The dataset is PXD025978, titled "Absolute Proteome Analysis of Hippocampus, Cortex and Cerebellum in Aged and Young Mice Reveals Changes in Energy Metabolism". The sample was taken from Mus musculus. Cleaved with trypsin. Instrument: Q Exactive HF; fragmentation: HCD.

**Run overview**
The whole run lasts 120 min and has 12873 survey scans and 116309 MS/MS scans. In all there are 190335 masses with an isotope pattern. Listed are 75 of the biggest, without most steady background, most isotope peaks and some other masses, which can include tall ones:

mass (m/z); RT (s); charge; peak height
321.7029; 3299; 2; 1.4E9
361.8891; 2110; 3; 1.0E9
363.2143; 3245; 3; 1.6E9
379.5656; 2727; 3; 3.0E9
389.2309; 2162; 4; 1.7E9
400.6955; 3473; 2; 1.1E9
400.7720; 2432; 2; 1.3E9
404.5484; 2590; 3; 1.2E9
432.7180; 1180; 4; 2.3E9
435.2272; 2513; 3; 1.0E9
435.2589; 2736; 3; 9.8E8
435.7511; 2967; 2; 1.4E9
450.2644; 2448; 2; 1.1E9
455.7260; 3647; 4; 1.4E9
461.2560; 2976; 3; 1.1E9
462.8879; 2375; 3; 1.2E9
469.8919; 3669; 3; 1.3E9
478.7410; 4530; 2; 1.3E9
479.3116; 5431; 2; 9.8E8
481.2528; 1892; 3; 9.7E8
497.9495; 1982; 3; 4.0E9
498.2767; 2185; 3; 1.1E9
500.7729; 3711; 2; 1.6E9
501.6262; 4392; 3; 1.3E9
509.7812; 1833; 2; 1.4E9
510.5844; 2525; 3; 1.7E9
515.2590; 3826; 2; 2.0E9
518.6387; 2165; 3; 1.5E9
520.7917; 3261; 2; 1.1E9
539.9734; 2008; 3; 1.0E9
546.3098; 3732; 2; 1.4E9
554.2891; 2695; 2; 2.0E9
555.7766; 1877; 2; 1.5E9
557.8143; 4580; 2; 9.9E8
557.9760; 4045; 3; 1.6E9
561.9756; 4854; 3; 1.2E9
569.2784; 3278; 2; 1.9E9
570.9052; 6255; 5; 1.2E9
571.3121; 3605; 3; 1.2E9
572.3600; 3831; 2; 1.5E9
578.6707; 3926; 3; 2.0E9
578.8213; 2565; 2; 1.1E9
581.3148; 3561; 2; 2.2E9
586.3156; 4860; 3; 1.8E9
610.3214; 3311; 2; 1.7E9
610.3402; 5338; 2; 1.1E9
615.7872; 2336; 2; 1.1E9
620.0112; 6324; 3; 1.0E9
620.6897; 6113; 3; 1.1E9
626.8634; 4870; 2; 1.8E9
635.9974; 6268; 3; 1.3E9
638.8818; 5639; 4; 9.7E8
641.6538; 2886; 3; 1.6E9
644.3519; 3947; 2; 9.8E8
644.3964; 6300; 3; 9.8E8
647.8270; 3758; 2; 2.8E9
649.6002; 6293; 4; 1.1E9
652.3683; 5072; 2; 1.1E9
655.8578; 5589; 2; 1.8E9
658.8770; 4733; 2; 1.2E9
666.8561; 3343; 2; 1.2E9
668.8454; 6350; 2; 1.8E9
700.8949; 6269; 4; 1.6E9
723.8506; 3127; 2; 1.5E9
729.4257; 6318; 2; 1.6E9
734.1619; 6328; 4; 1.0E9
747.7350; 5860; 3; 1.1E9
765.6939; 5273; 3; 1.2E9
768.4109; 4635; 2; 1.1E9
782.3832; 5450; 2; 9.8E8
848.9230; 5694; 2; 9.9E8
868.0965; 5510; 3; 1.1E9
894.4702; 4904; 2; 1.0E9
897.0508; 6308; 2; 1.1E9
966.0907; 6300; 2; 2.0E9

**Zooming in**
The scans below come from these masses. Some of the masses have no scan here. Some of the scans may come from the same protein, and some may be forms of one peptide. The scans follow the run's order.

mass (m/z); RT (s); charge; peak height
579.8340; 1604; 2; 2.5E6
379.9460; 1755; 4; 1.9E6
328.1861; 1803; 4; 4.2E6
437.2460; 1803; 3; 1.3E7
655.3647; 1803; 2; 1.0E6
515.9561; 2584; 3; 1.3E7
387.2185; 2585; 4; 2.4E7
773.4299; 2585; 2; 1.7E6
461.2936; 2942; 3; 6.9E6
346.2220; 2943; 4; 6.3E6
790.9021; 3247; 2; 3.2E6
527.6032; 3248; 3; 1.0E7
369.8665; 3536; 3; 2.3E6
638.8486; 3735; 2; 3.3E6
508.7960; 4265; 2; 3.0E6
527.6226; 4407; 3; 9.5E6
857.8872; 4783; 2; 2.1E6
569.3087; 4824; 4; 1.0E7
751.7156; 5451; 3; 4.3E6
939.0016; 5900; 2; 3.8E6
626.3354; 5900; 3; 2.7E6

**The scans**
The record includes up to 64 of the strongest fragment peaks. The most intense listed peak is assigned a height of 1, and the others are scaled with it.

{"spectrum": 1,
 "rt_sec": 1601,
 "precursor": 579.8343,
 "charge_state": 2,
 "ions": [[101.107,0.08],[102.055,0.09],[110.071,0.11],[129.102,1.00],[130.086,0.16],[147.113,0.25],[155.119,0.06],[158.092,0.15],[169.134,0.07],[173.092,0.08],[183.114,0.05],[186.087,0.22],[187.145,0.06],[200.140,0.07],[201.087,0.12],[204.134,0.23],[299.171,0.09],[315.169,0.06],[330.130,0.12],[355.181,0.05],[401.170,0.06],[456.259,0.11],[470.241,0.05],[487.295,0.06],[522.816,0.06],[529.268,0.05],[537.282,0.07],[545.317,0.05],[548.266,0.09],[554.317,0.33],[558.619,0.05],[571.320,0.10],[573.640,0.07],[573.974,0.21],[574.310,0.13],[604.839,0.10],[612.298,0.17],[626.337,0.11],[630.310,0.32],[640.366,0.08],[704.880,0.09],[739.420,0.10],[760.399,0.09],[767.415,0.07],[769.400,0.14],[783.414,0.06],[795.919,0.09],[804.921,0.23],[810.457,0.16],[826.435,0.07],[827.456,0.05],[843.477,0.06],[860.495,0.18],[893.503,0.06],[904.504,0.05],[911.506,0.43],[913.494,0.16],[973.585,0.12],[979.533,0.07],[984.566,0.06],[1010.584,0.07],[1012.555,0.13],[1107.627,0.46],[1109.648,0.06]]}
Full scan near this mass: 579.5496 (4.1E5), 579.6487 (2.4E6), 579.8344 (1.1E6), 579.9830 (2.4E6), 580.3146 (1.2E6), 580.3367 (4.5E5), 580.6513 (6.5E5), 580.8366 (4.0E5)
Proposed peptide: NALGSRVTNVK
Confidence: almost certain, 99%
Could also be: none close
Source protein: Heat shock protein 75 kDa, mitochondrial (Trap1, Q9CQN1)
Peak labels:
| m/z | ion |
|---|---|
| 147.113 | y1 |
| 860.495 | y8 |
| 973.585 | y9 |
| 487.295 | y9++ |
| 522.816 | y10++ |
| 186.087 | b2 |
| 299.171 | b3 |
| 913.494 | b9 |
| 1012.555 | b10 |
| 129.102 | y1-H2O |
| 130.086 | y1-NH3 |
| 843.477 | y8-NH3 |
| 158.092 | a2 |
| 984.566 | a10 |
| 571.320 | p-NH3++ |
| 315.169 | internal-VTN |
| 101.107 | imm K |
Apparently also in the isolation window: KAEEATPVTALRHEGK, 3+, precursor 579.65. Ions: b2 200.140, y2 204.134, y5 626.337, b6 630.310, y6 739.420, y7 810.457, b8 826.435, y8 911.506, y10 1107.627

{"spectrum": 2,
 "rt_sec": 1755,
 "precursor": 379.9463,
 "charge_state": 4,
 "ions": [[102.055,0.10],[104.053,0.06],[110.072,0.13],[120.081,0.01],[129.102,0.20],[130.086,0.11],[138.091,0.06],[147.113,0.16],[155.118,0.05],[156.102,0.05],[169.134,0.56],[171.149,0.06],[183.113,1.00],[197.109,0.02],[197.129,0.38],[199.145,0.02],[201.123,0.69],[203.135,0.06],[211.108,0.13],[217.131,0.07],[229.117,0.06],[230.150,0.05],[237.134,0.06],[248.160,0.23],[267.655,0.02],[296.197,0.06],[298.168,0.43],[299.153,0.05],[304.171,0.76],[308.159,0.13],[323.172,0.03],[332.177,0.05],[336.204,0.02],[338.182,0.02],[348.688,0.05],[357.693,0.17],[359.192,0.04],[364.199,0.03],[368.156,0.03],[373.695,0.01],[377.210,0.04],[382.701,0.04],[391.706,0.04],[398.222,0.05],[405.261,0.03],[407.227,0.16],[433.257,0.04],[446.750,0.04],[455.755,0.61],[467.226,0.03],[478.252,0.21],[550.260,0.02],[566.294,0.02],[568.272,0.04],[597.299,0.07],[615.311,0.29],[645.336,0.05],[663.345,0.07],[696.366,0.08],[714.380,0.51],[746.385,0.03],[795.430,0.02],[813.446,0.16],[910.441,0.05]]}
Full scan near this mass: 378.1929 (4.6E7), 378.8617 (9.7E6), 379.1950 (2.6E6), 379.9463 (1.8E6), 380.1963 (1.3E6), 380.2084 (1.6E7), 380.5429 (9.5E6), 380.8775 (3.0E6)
Proposed peptide: unknown

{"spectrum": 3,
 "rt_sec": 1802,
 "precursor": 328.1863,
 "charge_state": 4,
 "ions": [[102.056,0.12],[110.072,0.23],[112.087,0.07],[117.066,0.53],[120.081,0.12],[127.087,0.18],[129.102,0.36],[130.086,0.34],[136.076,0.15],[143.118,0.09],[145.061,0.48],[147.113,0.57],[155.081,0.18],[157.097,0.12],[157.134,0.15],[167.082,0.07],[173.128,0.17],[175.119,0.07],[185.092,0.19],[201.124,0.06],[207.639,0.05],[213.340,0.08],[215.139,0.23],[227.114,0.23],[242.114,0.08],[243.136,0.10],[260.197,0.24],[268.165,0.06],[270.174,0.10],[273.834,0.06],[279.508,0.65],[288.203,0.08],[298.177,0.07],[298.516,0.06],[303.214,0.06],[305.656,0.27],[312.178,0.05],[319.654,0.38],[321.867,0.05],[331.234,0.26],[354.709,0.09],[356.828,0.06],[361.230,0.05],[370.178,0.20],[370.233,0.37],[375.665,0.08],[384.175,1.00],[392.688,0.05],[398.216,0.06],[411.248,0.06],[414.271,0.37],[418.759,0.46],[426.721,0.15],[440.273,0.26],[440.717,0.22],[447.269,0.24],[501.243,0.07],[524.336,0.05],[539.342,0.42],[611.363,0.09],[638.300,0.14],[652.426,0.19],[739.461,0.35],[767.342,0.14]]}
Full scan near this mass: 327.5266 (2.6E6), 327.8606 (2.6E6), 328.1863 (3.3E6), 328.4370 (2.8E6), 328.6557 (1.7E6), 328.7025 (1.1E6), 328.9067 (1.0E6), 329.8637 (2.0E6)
Proposed peptide: NRETHEIVALK
Confidence: almost certain, 99%
Could also be: none close
Source protein: Cyclin-dependent kinase 5 (Cdk5, P49615)
Peak labels:
| m/z | ion |
|---|---|
| 147.113 | y1 |
| 260.197 | y2 |
| 331.234 | y3 |
| 501.243 | b4 |
| 638.300 | b5 |
| 319.654 | b5++ |
| 767.342 | b6 |
| 384.175 | b6++ |
| 440.717 | b7++ |
| 129.102 | y1-H2O |
| 130.086 | y1-NH3 |
| 375.665 | b6-NH3++ |
| 102.056 | imm E |
| 110.072 | imm H |
| 112.087 | imm R-NH3 |

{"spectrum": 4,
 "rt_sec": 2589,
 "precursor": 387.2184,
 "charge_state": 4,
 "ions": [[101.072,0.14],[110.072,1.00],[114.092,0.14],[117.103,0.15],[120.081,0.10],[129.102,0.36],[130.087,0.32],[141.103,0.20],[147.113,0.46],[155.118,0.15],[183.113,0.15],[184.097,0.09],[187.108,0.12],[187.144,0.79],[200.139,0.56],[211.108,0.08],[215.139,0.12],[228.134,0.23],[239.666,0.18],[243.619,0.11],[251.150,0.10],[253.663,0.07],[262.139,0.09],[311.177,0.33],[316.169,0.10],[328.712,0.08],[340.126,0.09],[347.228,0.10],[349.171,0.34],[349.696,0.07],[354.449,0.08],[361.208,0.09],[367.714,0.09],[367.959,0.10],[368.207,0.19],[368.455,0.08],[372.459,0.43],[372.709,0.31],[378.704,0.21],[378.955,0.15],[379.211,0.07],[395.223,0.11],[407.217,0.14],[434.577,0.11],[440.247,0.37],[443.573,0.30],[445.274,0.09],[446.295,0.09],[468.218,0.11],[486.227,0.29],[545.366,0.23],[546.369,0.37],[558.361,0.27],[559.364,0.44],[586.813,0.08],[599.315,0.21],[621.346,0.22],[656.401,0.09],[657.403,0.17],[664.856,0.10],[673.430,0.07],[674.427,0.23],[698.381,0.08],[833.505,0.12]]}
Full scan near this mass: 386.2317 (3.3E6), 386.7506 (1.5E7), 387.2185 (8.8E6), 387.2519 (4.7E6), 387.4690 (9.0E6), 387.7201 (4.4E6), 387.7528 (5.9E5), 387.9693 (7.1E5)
Proposed peptide: NIVRLHDVLHSDK
Confidence: almost certain, 99%
Could also be: none close
Source protein: Cyclin-dependent kinase 5 (Cdk5, P49615)
Peak labels:
| m/z | ion |
|---|---|
| 147.113 | y1 |
| 262.139 | y2 |
| 349.171 | y3 |
| 486.227 | y4 |
| 243.619 | y4++ |
| 599.315 | y5 |
| 698.381 | y6 |
| 349.696 | y6++ |
| 440.247 | y11+++ |
| 228.134 | b2 |
| 129.102 | y1-H2O |
| 130.087 | y1-NH3 |
| 468.218 | y4-H2O |
| 211.108 | b2-NH3 |
| 200.139 | a2 |
| 340.126 | internal-HSD |
| 110.072 | imm H |

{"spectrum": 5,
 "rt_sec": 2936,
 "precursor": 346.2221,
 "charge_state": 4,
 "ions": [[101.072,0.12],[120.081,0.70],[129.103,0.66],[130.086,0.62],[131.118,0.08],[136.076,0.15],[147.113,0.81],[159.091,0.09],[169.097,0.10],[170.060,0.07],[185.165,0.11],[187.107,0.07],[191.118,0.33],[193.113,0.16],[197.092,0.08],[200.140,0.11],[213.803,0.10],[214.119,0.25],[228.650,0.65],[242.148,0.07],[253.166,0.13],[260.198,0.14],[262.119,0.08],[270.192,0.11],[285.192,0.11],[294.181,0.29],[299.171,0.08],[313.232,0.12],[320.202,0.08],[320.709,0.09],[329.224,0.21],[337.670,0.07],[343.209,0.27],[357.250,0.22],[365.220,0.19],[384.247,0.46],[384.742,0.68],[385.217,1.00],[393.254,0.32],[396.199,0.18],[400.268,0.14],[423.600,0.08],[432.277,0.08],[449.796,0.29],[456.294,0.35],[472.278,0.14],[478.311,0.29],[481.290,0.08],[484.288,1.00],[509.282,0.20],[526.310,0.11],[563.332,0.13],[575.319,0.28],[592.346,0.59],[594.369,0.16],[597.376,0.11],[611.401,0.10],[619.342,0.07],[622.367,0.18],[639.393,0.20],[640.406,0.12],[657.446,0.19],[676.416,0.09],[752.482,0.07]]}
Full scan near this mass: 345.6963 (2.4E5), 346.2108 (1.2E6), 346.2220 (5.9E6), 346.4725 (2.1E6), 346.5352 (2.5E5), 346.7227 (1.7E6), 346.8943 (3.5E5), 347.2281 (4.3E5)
Proposed peptide: LRDVLQQRLIK
Confidence: almost certain, 99%
Could also be: none close
Source protein: Heat shock protein 75 kDa, mitochondrial (Trap1, Q9CQN1)
Peak labels:
| m/z | ion |
|---|---|
| 147.113 | y1 |
| 260.198 | y2 |
| 657.446 | y5 |
| 329.224 | y5++ |
| 393.254 | y6++ |
| 449.796 | y7++ |
| 423.600 | y10+++ |
| 270.192 | b2 |
| 385.217 | b3 |
| 193.113 | b3++ |
| 484.288 | b4 |
| 597.376 | b5 |
| 129.103 | y1-H2O |
| 130.086 | y1-NH3 |
| 640.406 | y5-NH3 |
| 320.709 | y5-NH3++ |
| 384.742 | y6-NH3++ |
| 253.166 | b2-NH3 |
| 456.294 | a4 |
| 526.310 | internal-LQQR |
| 101.072 | imm Q |

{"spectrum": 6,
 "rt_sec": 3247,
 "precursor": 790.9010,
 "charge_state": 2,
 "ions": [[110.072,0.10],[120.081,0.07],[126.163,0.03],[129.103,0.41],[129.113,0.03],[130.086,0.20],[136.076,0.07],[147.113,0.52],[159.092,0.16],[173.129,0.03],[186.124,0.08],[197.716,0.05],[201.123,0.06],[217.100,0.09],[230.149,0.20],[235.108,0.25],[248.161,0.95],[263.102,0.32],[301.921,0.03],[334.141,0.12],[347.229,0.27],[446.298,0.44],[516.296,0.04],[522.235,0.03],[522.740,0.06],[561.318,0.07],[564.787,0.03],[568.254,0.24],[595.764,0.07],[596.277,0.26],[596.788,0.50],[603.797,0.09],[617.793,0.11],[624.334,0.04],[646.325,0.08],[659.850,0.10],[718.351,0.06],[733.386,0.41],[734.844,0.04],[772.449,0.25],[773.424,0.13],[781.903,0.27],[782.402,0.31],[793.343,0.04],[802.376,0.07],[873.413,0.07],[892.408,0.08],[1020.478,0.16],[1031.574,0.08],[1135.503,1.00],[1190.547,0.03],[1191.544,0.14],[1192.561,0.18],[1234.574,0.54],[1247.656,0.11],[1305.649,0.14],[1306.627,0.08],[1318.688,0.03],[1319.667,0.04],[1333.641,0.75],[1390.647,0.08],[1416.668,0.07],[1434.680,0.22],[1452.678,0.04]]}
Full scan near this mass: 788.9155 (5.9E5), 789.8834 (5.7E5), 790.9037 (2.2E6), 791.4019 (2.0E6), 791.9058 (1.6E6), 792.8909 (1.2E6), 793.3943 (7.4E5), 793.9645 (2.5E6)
Proposed peptide: DFASESRVQDVVTK
Confidence: almost certain, 98%
Could also be: none close
Source protein: Heat shock protein 75 kDa, mitochondrial (Trap1, Q9CQN1)
Peak labels:
| m/z | ion |
|---|---|
| 147.113 | y1 |
| 248.161 | y2 |
| 347.229 | y3 |
| 446.298 | y4 |
| 561.318 | y5 |
| 1031.574 | y9 |
| 516.296 | y9++ |
| 1247.656 | y11 |
| 624.334 | y11++ |
| 1318.688 | y12 |
| 659.850 | y12++ |
| 733.386 | y13++ |
| 263.102 | b2 |
| 334.141 | b3 |
| 793.343 | b7 |
| 892.408 | b8 |
| 1020.478 | b9 |
| 1135.503 | b10 |
| 568.254 | b10++ |
| 1234.574 | b11 |
| 617.793 | b11++ |
| 1333.641 | b12 |
| 1434.680 | b13 |
| 129.103 | y1-H2O |
| 130.086 | y1-NH3 |
| 230.149 | y2-H2O |
| 1416.668 | b13-H2O |
| 235.108 | a2 |
| 1305.649 | a12 |
| 781.903 | p-H2O++ |
| 173.129 | internal-VT-CO |
| 201.123 | internal-VT |
| 120.081 | imm F |
| 129.113 | imm R |
| 782.402 | p-H2O++ isotope |

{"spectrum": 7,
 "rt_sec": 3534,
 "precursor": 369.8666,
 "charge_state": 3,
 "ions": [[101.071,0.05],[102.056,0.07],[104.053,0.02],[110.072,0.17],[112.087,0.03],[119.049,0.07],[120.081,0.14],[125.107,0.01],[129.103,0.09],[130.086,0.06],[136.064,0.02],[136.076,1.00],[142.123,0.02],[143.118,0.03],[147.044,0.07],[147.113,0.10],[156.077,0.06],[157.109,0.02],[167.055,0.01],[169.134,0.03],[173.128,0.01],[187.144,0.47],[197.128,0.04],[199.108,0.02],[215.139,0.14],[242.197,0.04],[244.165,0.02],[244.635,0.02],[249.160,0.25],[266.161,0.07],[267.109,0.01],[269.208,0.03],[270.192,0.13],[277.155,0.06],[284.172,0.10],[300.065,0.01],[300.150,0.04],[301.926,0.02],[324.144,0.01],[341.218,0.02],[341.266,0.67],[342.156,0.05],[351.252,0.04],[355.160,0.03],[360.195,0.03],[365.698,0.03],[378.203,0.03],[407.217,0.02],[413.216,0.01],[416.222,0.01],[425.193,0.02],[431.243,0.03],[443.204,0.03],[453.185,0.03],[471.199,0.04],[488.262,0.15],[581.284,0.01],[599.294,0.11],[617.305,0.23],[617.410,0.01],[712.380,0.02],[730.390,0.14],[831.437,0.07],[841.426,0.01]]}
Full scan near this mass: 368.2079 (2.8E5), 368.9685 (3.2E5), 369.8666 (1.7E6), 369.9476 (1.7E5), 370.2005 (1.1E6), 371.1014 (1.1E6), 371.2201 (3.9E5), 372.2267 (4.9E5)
Proposed peptide: YLTLEGFHK
Confidence: almost certain, 99%
Could also be: none close
Source protein: HECT domain E3 ubiquitin protein ligase 4 (Hectd4, E9Q2E4)
Peak labels:
| m/z | ion |
|---|---|
| 147.113 | y1 |
| 284.172 | y2 |
| 431.243 | y3 |
| 488.262 | y4 |
| 244.635 | y4++ |
| 617.305 | y5 |
| 730.390 | y6 |
| 365.698 | y6++ |
| 831.437 | y7 |
| 416.222 | y7++ |
| 277.155 | b2 |
| 378.203 | b3 |
| 129.103 | y1-H2O |
| 130.086 | y1-NH3 |
| 266.161 | y2-H2O |
| 599.294 | y5-H2O |
| 300.150 | y5-H2O++ |
| 712.380 | y6-H2O |
| 407.217 | y7-H2O++ |
| 360.195 | b3-H2O |
| 249.160 | a2 |
| 187.144 | internal-LT-CO |
| 197.128 | internal-LT-H2O |
| 215.139 | internal-LT |
| 342.156 | internal-GFH |
| 471.199 | internal-EGFH |
| 102.056 | imm E |
| 110.072 | imm H |
| 120.081 | imm F |
| 136.076 | imm Y |

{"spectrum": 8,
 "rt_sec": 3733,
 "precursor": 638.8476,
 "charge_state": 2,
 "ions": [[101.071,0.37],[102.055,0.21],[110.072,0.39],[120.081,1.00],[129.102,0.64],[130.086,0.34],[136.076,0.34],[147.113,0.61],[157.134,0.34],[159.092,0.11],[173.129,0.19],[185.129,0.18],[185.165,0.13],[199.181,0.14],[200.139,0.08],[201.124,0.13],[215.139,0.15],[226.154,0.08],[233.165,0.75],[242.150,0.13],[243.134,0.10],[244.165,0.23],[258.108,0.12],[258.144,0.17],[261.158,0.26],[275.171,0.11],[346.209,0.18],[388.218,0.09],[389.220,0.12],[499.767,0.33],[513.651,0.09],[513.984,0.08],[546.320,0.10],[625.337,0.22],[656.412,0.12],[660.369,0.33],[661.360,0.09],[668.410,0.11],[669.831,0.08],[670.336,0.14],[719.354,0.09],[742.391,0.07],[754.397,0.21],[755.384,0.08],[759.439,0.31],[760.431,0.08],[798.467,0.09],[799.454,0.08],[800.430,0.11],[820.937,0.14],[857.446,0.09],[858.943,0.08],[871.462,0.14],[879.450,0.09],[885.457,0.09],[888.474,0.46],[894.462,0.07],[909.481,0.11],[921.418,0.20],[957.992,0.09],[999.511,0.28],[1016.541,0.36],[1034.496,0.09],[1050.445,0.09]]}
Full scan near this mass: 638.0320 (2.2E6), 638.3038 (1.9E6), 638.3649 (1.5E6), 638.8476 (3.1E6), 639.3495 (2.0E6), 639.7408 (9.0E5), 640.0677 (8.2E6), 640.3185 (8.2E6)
Proposed peptide: FLQEVNSLAQK
Confidence: almost certain, 99%
Could also be: none close
Source protein: HECT domain E3 ubiquitin protein ligase 4 (Hectd4, E9Q2E4)
Peak labels:
| m/z | ion |
|---|---|
| 147.113 | y1 |
| 275.171 | y2 |
| 346.209 | y3 |
| 546.320 | y5 |
| 660.369 | y6 |
| 759.439 | y7 |
| 888.474 | y8 |
| 1016.541 | y9 |
| 261.158 | b2 |
| 389.220 | b3 |
| 129.102 | y1-H2O |
| 130.086 | y1-NH3 |
| 258.144 | y2-NH3 |
| 871.462 | y8-NH3 |
| 999.511 | y9-NH3 |
| 499.767 | y9-H2O++ |
| 233.165 | a2 |
| 157.134 | internal-LA-CO |
| 173.129 | internal-SL-CO |
| 185.129 | internal-LA |
| 201.124 | internal-SL |
| 242.150 | internal-LQ |
| 258.108 | internal-QE |
| 101.071 | imm Q |
| 102.055 | imm E |
| 120.081 | imm F |

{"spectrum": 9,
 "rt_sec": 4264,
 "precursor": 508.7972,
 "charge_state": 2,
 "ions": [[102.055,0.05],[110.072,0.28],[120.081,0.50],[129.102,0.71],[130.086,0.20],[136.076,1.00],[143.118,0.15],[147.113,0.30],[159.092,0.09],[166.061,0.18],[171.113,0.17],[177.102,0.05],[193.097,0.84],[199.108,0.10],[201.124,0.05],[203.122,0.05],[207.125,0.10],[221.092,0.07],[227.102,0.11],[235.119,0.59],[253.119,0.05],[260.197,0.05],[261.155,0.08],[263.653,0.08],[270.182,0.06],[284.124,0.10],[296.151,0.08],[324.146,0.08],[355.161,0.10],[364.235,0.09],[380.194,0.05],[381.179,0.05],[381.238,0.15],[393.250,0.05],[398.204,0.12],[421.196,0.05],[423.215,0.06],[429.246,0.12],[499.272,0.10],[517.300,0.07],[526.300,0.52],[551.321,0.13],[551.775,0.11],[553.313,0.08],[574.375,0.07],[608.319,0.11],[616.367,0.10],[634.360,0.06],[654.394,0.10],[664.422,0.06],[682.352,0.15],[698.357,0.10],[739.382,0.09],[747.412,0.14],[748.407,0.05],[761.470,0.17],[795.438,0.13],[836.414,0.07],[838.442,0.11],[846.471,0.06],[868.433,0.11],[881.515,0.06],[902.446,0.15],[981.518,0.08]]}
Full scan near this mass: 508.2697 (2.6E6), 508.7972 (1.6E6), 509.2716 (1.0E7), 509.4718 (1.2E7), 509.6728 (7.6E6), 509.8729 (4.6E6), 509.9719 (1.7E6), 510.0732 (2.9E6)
Proposed peptide: GLVMVAGELK
Confidence: highly likely, 90%
Could also be: none close
Source protein: LIM domain kinase 1 (Limk1, P53668)
Peak labels:
| m/z | ion |
|---|---|
| 147.113 | y1 |
| 260.197 | y2 |
| 517.300 | y5 |
| 616.367 | y6 |
| 747.412 | y7 |
| 846.471 | y8 |
| 171.113 | b2 |
| 270.182 | b3 |
| 129.102 | y1-H2O |
| 130.086 | y1-NH3 |
| 553.313 | b6-H2O |
| 739.382 | b8-H2O |
| 143.118 | a2 |
| 102.055 | imm E |
Apparently also in the isolation window: LGFM[Oxidation]SAFVK, 2+, precursor 508.27. Ions: y3 393.250, y5 551.321, y6 698.357, y8 902.446

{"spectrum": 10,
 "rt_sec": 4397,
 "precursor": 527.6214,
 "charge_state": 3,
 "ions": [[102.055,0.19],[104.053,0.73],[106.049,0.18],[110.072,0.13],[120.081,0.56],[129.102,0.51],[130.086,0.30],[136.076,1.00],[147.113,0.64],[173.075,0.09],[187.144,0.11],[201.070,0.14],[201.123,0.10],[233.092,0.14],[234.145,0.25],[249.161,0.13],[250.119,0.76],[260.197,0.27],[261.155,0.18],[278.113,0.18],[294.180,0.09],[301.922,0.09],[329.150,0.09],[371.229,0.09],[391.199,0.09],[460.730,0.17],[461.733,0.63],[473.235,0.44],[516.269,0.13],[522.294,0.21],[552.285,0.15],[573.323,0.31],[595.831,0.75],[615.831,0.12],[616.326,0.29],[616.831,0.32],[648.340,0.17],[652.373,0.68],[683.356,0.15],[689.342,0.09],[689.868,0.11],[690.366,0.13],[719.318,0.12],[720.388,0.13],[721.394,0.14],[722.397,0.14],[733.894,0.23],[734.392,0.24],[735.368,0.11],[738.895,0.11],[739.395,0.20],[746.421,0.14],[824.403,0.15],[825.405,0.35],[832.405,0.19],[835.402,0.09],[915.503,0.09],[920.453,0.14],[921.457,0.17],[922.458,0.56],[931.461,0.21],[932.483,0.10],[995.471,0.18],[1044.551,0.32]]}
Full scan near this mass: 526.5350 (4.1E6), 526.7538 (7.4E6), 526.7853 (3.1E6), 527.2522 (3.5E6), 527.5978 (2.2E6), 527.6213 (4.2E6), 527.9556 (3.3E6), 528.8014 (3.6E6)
Proposed peptide: not identified

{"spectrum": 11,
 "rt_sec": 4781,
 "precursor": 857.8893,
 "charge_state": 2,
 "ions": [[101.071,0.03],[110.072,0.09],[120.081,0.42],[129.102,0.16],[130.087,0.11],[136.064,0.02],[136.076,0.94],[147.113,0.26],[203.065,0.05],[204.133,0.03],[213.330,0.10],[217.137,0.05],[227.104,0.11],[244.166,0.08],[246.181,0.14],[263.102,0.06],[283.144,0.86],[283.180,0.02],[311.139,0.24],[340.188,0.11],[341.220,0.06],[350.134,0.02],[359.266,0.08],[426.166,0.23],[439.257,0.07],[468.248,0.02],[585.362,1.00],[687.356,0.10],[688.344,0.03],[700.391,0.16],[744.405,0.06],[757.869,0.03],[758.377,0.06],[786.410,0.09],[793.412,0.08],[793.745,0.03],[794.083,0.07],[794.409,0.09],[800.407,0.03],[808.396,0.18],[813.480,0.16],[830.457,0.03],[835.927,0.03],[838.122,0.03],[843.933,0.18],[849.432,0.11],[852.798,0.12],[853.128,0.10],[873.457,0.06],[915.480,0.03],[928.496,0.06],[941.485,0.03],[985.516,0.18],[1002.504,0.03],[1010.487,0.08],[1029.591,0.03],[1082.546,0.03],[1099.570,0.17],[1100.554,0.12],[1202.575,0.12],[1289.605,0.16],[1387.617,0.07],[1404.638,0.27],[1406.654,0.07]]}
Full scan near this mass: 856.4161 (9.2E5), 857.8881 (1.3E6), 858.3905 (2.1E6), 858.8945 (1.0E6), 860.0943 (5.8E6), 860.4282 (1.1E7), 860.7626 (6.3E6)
Proposed peptide: YFDSCNGDLDPEIVK
Confidence: almost certain, 99%
Could also be: none close
Source protein: Cyclin-dependent kinase 5 (Cdk5, P49615)
Peak labels:
| m/z | ion |
|---|---|
| 147.113 | y1 |
| 246.181 | y2 |
| 359.266 | y3 |
| 585.362 | y5 |
| 700.391 | y6 |
| 813.480 | y7 |
| 928.496 | y8 |
| 985.516 | y9 |
| 1099.570 | y10 |
| 1202.575 | y11 |
| 1289.605 | y12 |
| 1404.638 | y13 |
| 311.139 | b2 |
| 426.166 | b3 |
| 129.102 | y1-H2O |
| 130.087 | y1-NH3 |
| 1082.546 | y10-NH3 |
| 1387.617 | y13-NH3 |
| 283.144 | a2 |
| 203.065 | internal-DS |
| 227.104 | internal-PE |
| 263.102 | internal-FD |
| 340.188 | internal-PEI |
| 350.134 | internal-FDS |
| 439.257 | internal-PEIV |
| 120.081 | imm F |
| 136.076 | imm Y |

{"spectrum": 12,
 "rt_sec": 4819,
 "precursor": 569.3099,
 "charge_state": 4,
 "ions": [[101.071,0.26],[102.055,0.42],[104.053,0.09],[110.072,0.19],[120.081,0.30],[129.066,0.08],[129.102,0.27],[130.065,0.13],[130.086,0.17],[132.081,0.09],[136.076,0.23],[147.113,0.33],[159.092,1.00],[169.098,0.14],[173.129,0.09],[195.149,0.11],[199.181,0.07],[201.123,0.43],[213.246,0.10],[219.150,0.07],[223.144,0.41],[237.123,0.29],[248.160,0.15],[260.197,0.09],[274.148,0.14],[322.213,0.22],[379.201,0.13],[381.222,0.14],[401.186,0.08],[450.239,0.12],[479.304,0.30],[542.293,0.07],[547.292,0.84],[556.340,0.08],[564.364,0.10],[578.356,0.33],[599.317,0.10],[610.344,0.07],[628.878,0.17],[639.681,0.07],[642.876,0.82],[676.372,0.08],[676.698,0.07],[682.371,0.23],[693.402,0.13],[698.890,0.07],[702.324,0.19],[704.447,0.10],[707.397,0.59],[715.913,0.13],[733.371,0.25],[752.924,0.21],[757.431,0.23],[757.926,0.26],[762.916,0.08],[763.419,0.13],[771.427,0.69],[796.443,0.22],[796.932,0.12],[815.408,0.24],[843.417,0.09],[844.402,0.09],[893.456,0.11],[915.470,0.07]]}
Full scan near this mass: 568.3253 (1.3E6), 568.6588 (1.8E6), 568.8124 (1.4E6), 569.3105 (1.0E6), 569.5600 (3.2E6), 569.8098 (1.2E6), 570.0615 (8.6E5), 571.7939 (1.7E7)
Proposed peptide: RIFRLLGTPTEEQWPAMTK
Confidence: almost certain, 99%
Could also be: none close
Source protein: Cyclin-dependent kinase 5 (Cdk5, P49615)
Peak labels:
| m/z | ion |
|---|---|
| 147.113 | y1 |
| 248.160 | y2 |
| 379.201 | y3 |
| 450.239 | y4 |
| 547.292 | y5 |
| 274.148 | y5++ |
| 733.371 | y6 |
| 479.304 | b8++ |
| 578.356 | b10++ |
| 642.876 | b11++ |
| 707.397 | b12++ |
| 771.427 | b13++ |
| 129.102 | y1-H2O |
| 130.086 | y1-NH3 |
| 843.417 | y7-H2O |
| 844.402 | y7-NH3 |
| 556.340 | b4-NH3 |
| 698.890 | b12-NH3++ |
| 762.916 | b13-NH3++ |
| 169.098 | internal-PA |
| 401.186 | internal-PAMT |
| 101.071 | imm Q |
| 102.055 | imm E |
| 104.053 | imm M |
| 120.081 | imm F |
| 159.092 | imm W |
| 763.419 | b13-NH3++ isotope |

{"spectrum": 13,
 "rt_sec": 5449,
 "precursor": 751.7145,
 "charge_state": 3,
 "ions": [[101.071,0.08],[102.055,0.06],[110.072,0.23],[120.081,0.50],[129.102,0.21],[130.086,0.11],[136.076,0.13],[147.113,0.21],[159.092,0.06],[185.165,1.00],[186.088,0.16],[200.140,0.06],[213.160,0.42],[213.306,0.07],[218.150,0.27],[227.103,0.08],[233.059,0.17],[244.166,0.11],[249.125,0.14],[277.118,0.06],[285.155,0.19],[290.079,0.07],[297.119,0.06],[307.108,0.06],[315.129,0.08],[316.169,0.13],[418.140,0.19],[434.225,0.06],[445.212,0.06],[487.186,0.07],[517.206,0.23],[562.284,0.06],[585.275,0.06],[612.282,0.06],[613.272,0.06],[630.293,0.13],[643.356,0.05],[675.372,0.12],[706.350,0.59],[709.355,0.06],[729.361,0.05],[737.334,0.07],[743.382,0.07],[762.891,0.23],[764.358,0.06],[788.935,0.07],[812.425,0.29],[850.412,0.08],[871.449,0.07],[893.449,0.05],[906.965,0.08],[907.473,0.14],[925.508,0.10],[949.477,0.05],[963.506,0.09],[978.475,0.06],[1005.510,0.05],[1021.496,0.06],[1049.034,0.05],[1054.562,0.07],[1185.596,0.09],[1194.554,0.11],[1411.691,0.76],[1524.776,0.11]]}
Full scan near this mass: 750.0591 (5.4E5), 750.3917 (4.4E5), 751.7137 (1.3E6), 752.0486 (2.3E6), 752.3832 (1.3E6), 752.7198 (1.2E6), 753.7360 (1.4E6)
Proposed peptide: LVCEGQVLPEMEIHLQTDAK
Confidence: almost certain, 99%
Could also be: none close
Source protein: Heat shock protein 75 kDa, mitochondrial (Trap1, Q9CQN1)
Peak labels:
| m/z | ion |
|---|---|
| 147.113 | y1 |
| 218.150 | y2 |
| 434.225 | y4 |
| 562.284 | y5 |
| 675.372 | y6 |
| 812.425 | y7 |
| 925.508 | y8 |
| 1054.562 | y9 |
| 1185.596 | y10 |
| 1411.691 | y12 |
| 706.350 | y12++ |
| 1524.776 | y13 |
| 762.891 | y13++ |
| 213.160 | b2 |
| 316.169 | b3 |
| 445.212 | b4 |
| 630.293 | b6 |
| 729.361 | b7 |
| 129.102 | y1-H2O |
| 130.086 | y1-NH3 |
| 200.140 | y2-H2O |
| 612.282 | b6-H2O |
| 613.272 | b6-NH3 |
| 185.165 | a2 |
| 186.088 | internal-GQ |
| 227.103 | internal-PE |
| 233.059 | internal-CE |
| 285.155 | internal-GQV |
| 290.079 | internal-CEG |
| 297.119 | internal-EGQ-H2O |
| 315.129 | internal-EGQ |
| 418.140 | internal-CEGQ |
| 487.186 | internal-PEME |
| 737.334 | internal-PEMEIH |
| 101.071 | imm Q |
| 102.055 | imm E |
| 110.072 | imm H |

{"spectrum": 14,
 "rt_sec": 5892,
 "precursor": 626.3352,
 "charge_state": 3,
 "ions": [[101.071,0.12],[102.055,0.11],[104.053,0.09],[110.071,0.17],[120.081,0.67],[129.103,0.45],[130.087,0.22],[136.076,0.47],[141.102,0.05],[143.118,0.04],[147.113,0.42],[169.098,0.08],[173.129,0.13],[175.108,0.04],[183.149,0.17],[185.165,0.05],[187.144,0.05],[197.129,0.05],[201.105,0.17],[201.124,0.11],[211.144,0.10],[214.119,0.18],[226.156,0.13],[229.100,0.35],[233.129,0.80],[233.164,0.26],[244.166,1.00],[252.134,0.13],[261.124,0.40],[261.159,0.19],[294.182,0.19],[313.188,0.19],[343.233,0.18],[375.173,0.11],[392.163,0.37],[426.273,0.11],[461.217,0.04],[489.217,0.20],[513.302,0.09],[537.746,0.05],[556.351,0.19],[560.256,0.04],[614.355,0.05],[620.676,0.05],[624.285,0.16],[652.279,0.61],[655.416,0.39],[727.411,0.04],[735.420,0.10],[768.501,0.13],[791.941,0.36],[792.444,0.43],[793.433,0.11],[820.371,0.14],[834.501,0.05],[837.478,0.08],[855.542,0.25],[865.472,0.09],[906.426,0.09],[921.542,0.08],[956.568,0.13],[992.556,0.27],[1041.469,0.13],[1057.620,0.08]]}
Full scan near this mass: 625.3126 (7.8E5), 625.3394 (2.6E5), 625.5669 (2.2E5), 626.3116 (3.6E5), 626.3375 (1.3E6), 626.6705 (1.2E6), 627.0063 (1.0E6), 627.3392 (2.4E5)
Proposed peptide: PYPMYPATTSLVNVVPK
Confidence: almost certain, 99%
Could also be: none close
Source protein: Cyclin-dependent kinase 5 (Cdk5, P49615)
Peak labels:
| m/z | ion |
|---|---|
| 147.113 | y1 |
| 244.166 | y2 |
| 343.233 | y3 |
| 556.351 | y5 |
| 655.416 | y6 |
| 768.501 | y7 |
| 855.542 | y8 |
| 956.568 | y9 |
| 1057.620 | y10 |
| 261.124 | b2 |
| 489.217 | b4 |
| 652.279 | b5 |
| 820.371 | b7 |
| 129.103 | y1-H2O |
| 130.087 | y1-NH3 |
| 226.156 | y2-H2O |
| 233.129 | a2 |
| 624.285 | a5 |
| 141.102 | internal-PA-CO |
| 169.098 | internal-PA |
| 173.129 | internal-SL-CO |
| 197.129 | internal-VP |
| 201.105 | internal-PM-CO |
| 201.124 | internal-SL |
| 214.119 | internal-VN |
| 229.100 | internal-PM |
| 313.188 | internal-VNV |
| 392.163 | internal-YPM |
| 426.273 | internal-LVNV |
| 560.256 | internal-PMYPA |
| 104.053 | imm M |
| 136.076 | imm Y |

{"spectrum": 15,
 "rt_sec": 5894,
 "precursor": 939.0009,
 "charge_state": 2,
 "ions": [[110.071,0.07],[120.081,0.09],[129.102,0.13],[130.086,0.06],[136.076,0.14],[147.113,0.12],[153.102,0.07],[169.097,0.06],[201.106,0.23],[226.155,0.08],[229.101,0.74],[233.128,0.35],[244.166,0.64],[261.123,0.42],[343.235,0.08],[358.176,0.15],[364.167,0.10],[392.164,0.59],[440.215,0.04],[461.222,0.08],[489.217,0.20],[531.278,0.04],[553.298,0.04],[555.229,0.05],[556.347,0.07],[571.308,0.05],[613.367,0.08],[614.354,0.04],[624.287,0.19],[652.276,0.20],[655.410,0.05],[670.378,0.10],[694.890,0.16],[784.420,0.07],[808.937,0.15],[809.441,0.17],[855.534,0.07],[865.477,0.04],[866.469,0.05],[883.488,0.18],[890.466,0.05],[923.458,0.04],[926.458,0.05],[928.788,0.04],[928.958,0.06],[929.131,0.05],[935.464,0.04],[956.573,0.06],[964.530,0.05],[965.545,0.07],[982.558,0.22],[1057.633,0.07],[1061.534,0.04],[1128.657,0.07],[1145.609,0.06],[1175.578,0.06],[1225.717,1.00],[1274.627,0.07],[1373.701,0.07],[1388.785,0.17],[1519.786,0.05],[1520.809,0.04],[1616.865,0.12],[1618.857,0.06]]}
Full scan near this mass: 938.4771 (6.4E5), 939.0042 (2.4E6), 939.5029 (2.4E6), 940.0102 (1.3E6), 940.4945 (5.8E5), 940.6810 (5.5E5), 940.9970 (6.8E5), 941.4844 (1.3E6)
The same neutral mass as scan 14, at another charge and at about the same time. Shared peaks include that scan's y1, y2, y3, y5, y6, y8, y9 and y10.
Proposed peptide: PYPMYPATTSLVNVVPK
Confidence: almost certain, 99%
Could also be: none close
Source protein: Cyclin-dependent kinase 5 (Cdk5, P49615)
Peak labels:
| m/z | ion |
|---|---|
| 147.113 | y1 |
| 244.166 | y2 |
| 343.235 | y3 |
| 556.347 | y5 |
| 655.410 | y6 |
| 855.534 | y8 |
| 956.573 | y9 |
| 1057.633 | y10 |
| 1128.657 | y11 |
| 1225.717 | y12 |
| 613.367 | y12++ |
| 1388.785 | y13 |
| 694.890 | y13++ |
| 1616.865 | y15 |
| 808.937 | y15++ |
| 890.466 | y16++ |
| 261.123 | b2 |
| 358.176 | b3 |
| 489.217 | b4 |
| 652.276 | b5 |
| 129.102 | y1-H2O |
| 130.086 | y1-NH3 |
| 226.155 | y2-H2O |
| 233.128 | a2 |
| 461.222 | a4 |
| 624.287 | a5 |
| 169.097 | internal-PA |
| 201.106 | internal-PM-CO |
| 229.101 | internal-PM |
| 392.164 | internal-YPM |
| 555.229 | internal-YPMY |
| 571.308 | internal-PATTSL |
| 136.076 | imm Y |
| 809.441 | y15++ isotope |

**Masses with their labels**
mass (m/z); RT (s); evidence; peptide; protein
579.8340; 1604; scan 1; NALGSRVTNVK; Trap1
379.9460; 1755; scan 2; unassigned; -
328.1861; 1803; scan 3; NRETHEIVALK; Cdk5
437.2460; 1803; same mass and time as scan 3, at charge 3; NRETHEIVALK; Cdk5
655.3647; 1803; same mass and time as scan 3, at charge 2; NRETHEIVALK; Cdk5
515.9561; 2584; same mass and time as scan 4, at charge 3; NIVRLHDVLHSDK; Cdk5
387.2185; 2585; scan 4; NIVRLHDVLHSDK; Cdk5
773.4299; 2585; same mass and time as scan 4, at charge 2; NIVRLHDVLHSDK; Cdk5
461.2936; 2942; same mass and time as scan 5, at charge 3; LRDVLQQRLIK; Trap1
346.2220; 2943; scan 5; LRDVLQQRLIK; Trap1
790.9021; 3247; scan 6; DFASESRVQDVVTK; Trap1
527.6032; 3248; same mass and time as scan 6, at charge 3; DFASESRVQDVVTK; Trap1
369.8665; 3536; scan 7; YLTLEGFHK; Hectd4
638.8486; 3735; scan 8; FLQEVNSLAQK; Hectd4
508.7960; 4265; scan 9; GLVMVAGELK; Limk1
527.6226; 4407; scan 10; unassigned; -
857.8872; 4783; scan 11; YFDSCNGDLDPEIVK; Cdk5
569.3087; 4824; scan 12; RIFRLLGTPTEEQWPAMTK; Cdk5
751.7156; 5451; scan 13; LVCEGQVLPEMEIHLQTDAK; Trap1
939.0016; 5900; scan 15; PYPMYPATTSLVNVVPK; Cdk5
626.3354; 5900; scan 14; PYPMYPATTSLVNVVPK; Cdk5

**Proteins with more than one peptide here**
- Scans 1, 5, 6 and 13: 4 peptides of Heat shock protein 75 kDa, mitochondrial (Trap1, Q9CQN1). These scans cover residues 133-152, 265-278, 416-426 and 590-600 of its 706 residues.
- Scans 3, 4, 11, 12, 14 and 15: 5 peptides of Cyclin-dependent kinase 5 (Cdk5, P49615). These scans cover residues 23-33, 62-74, 90-104, 214-232 and 238-254 of its 292 residues.
- Scans 7 and 8: 2 peptides of HECT domain E3 ubiquitin protein ligase 4 (Hectd4, E9Q2E4). These scans cover residues 1450-1460 and 3830-3838 of its 4418 residues.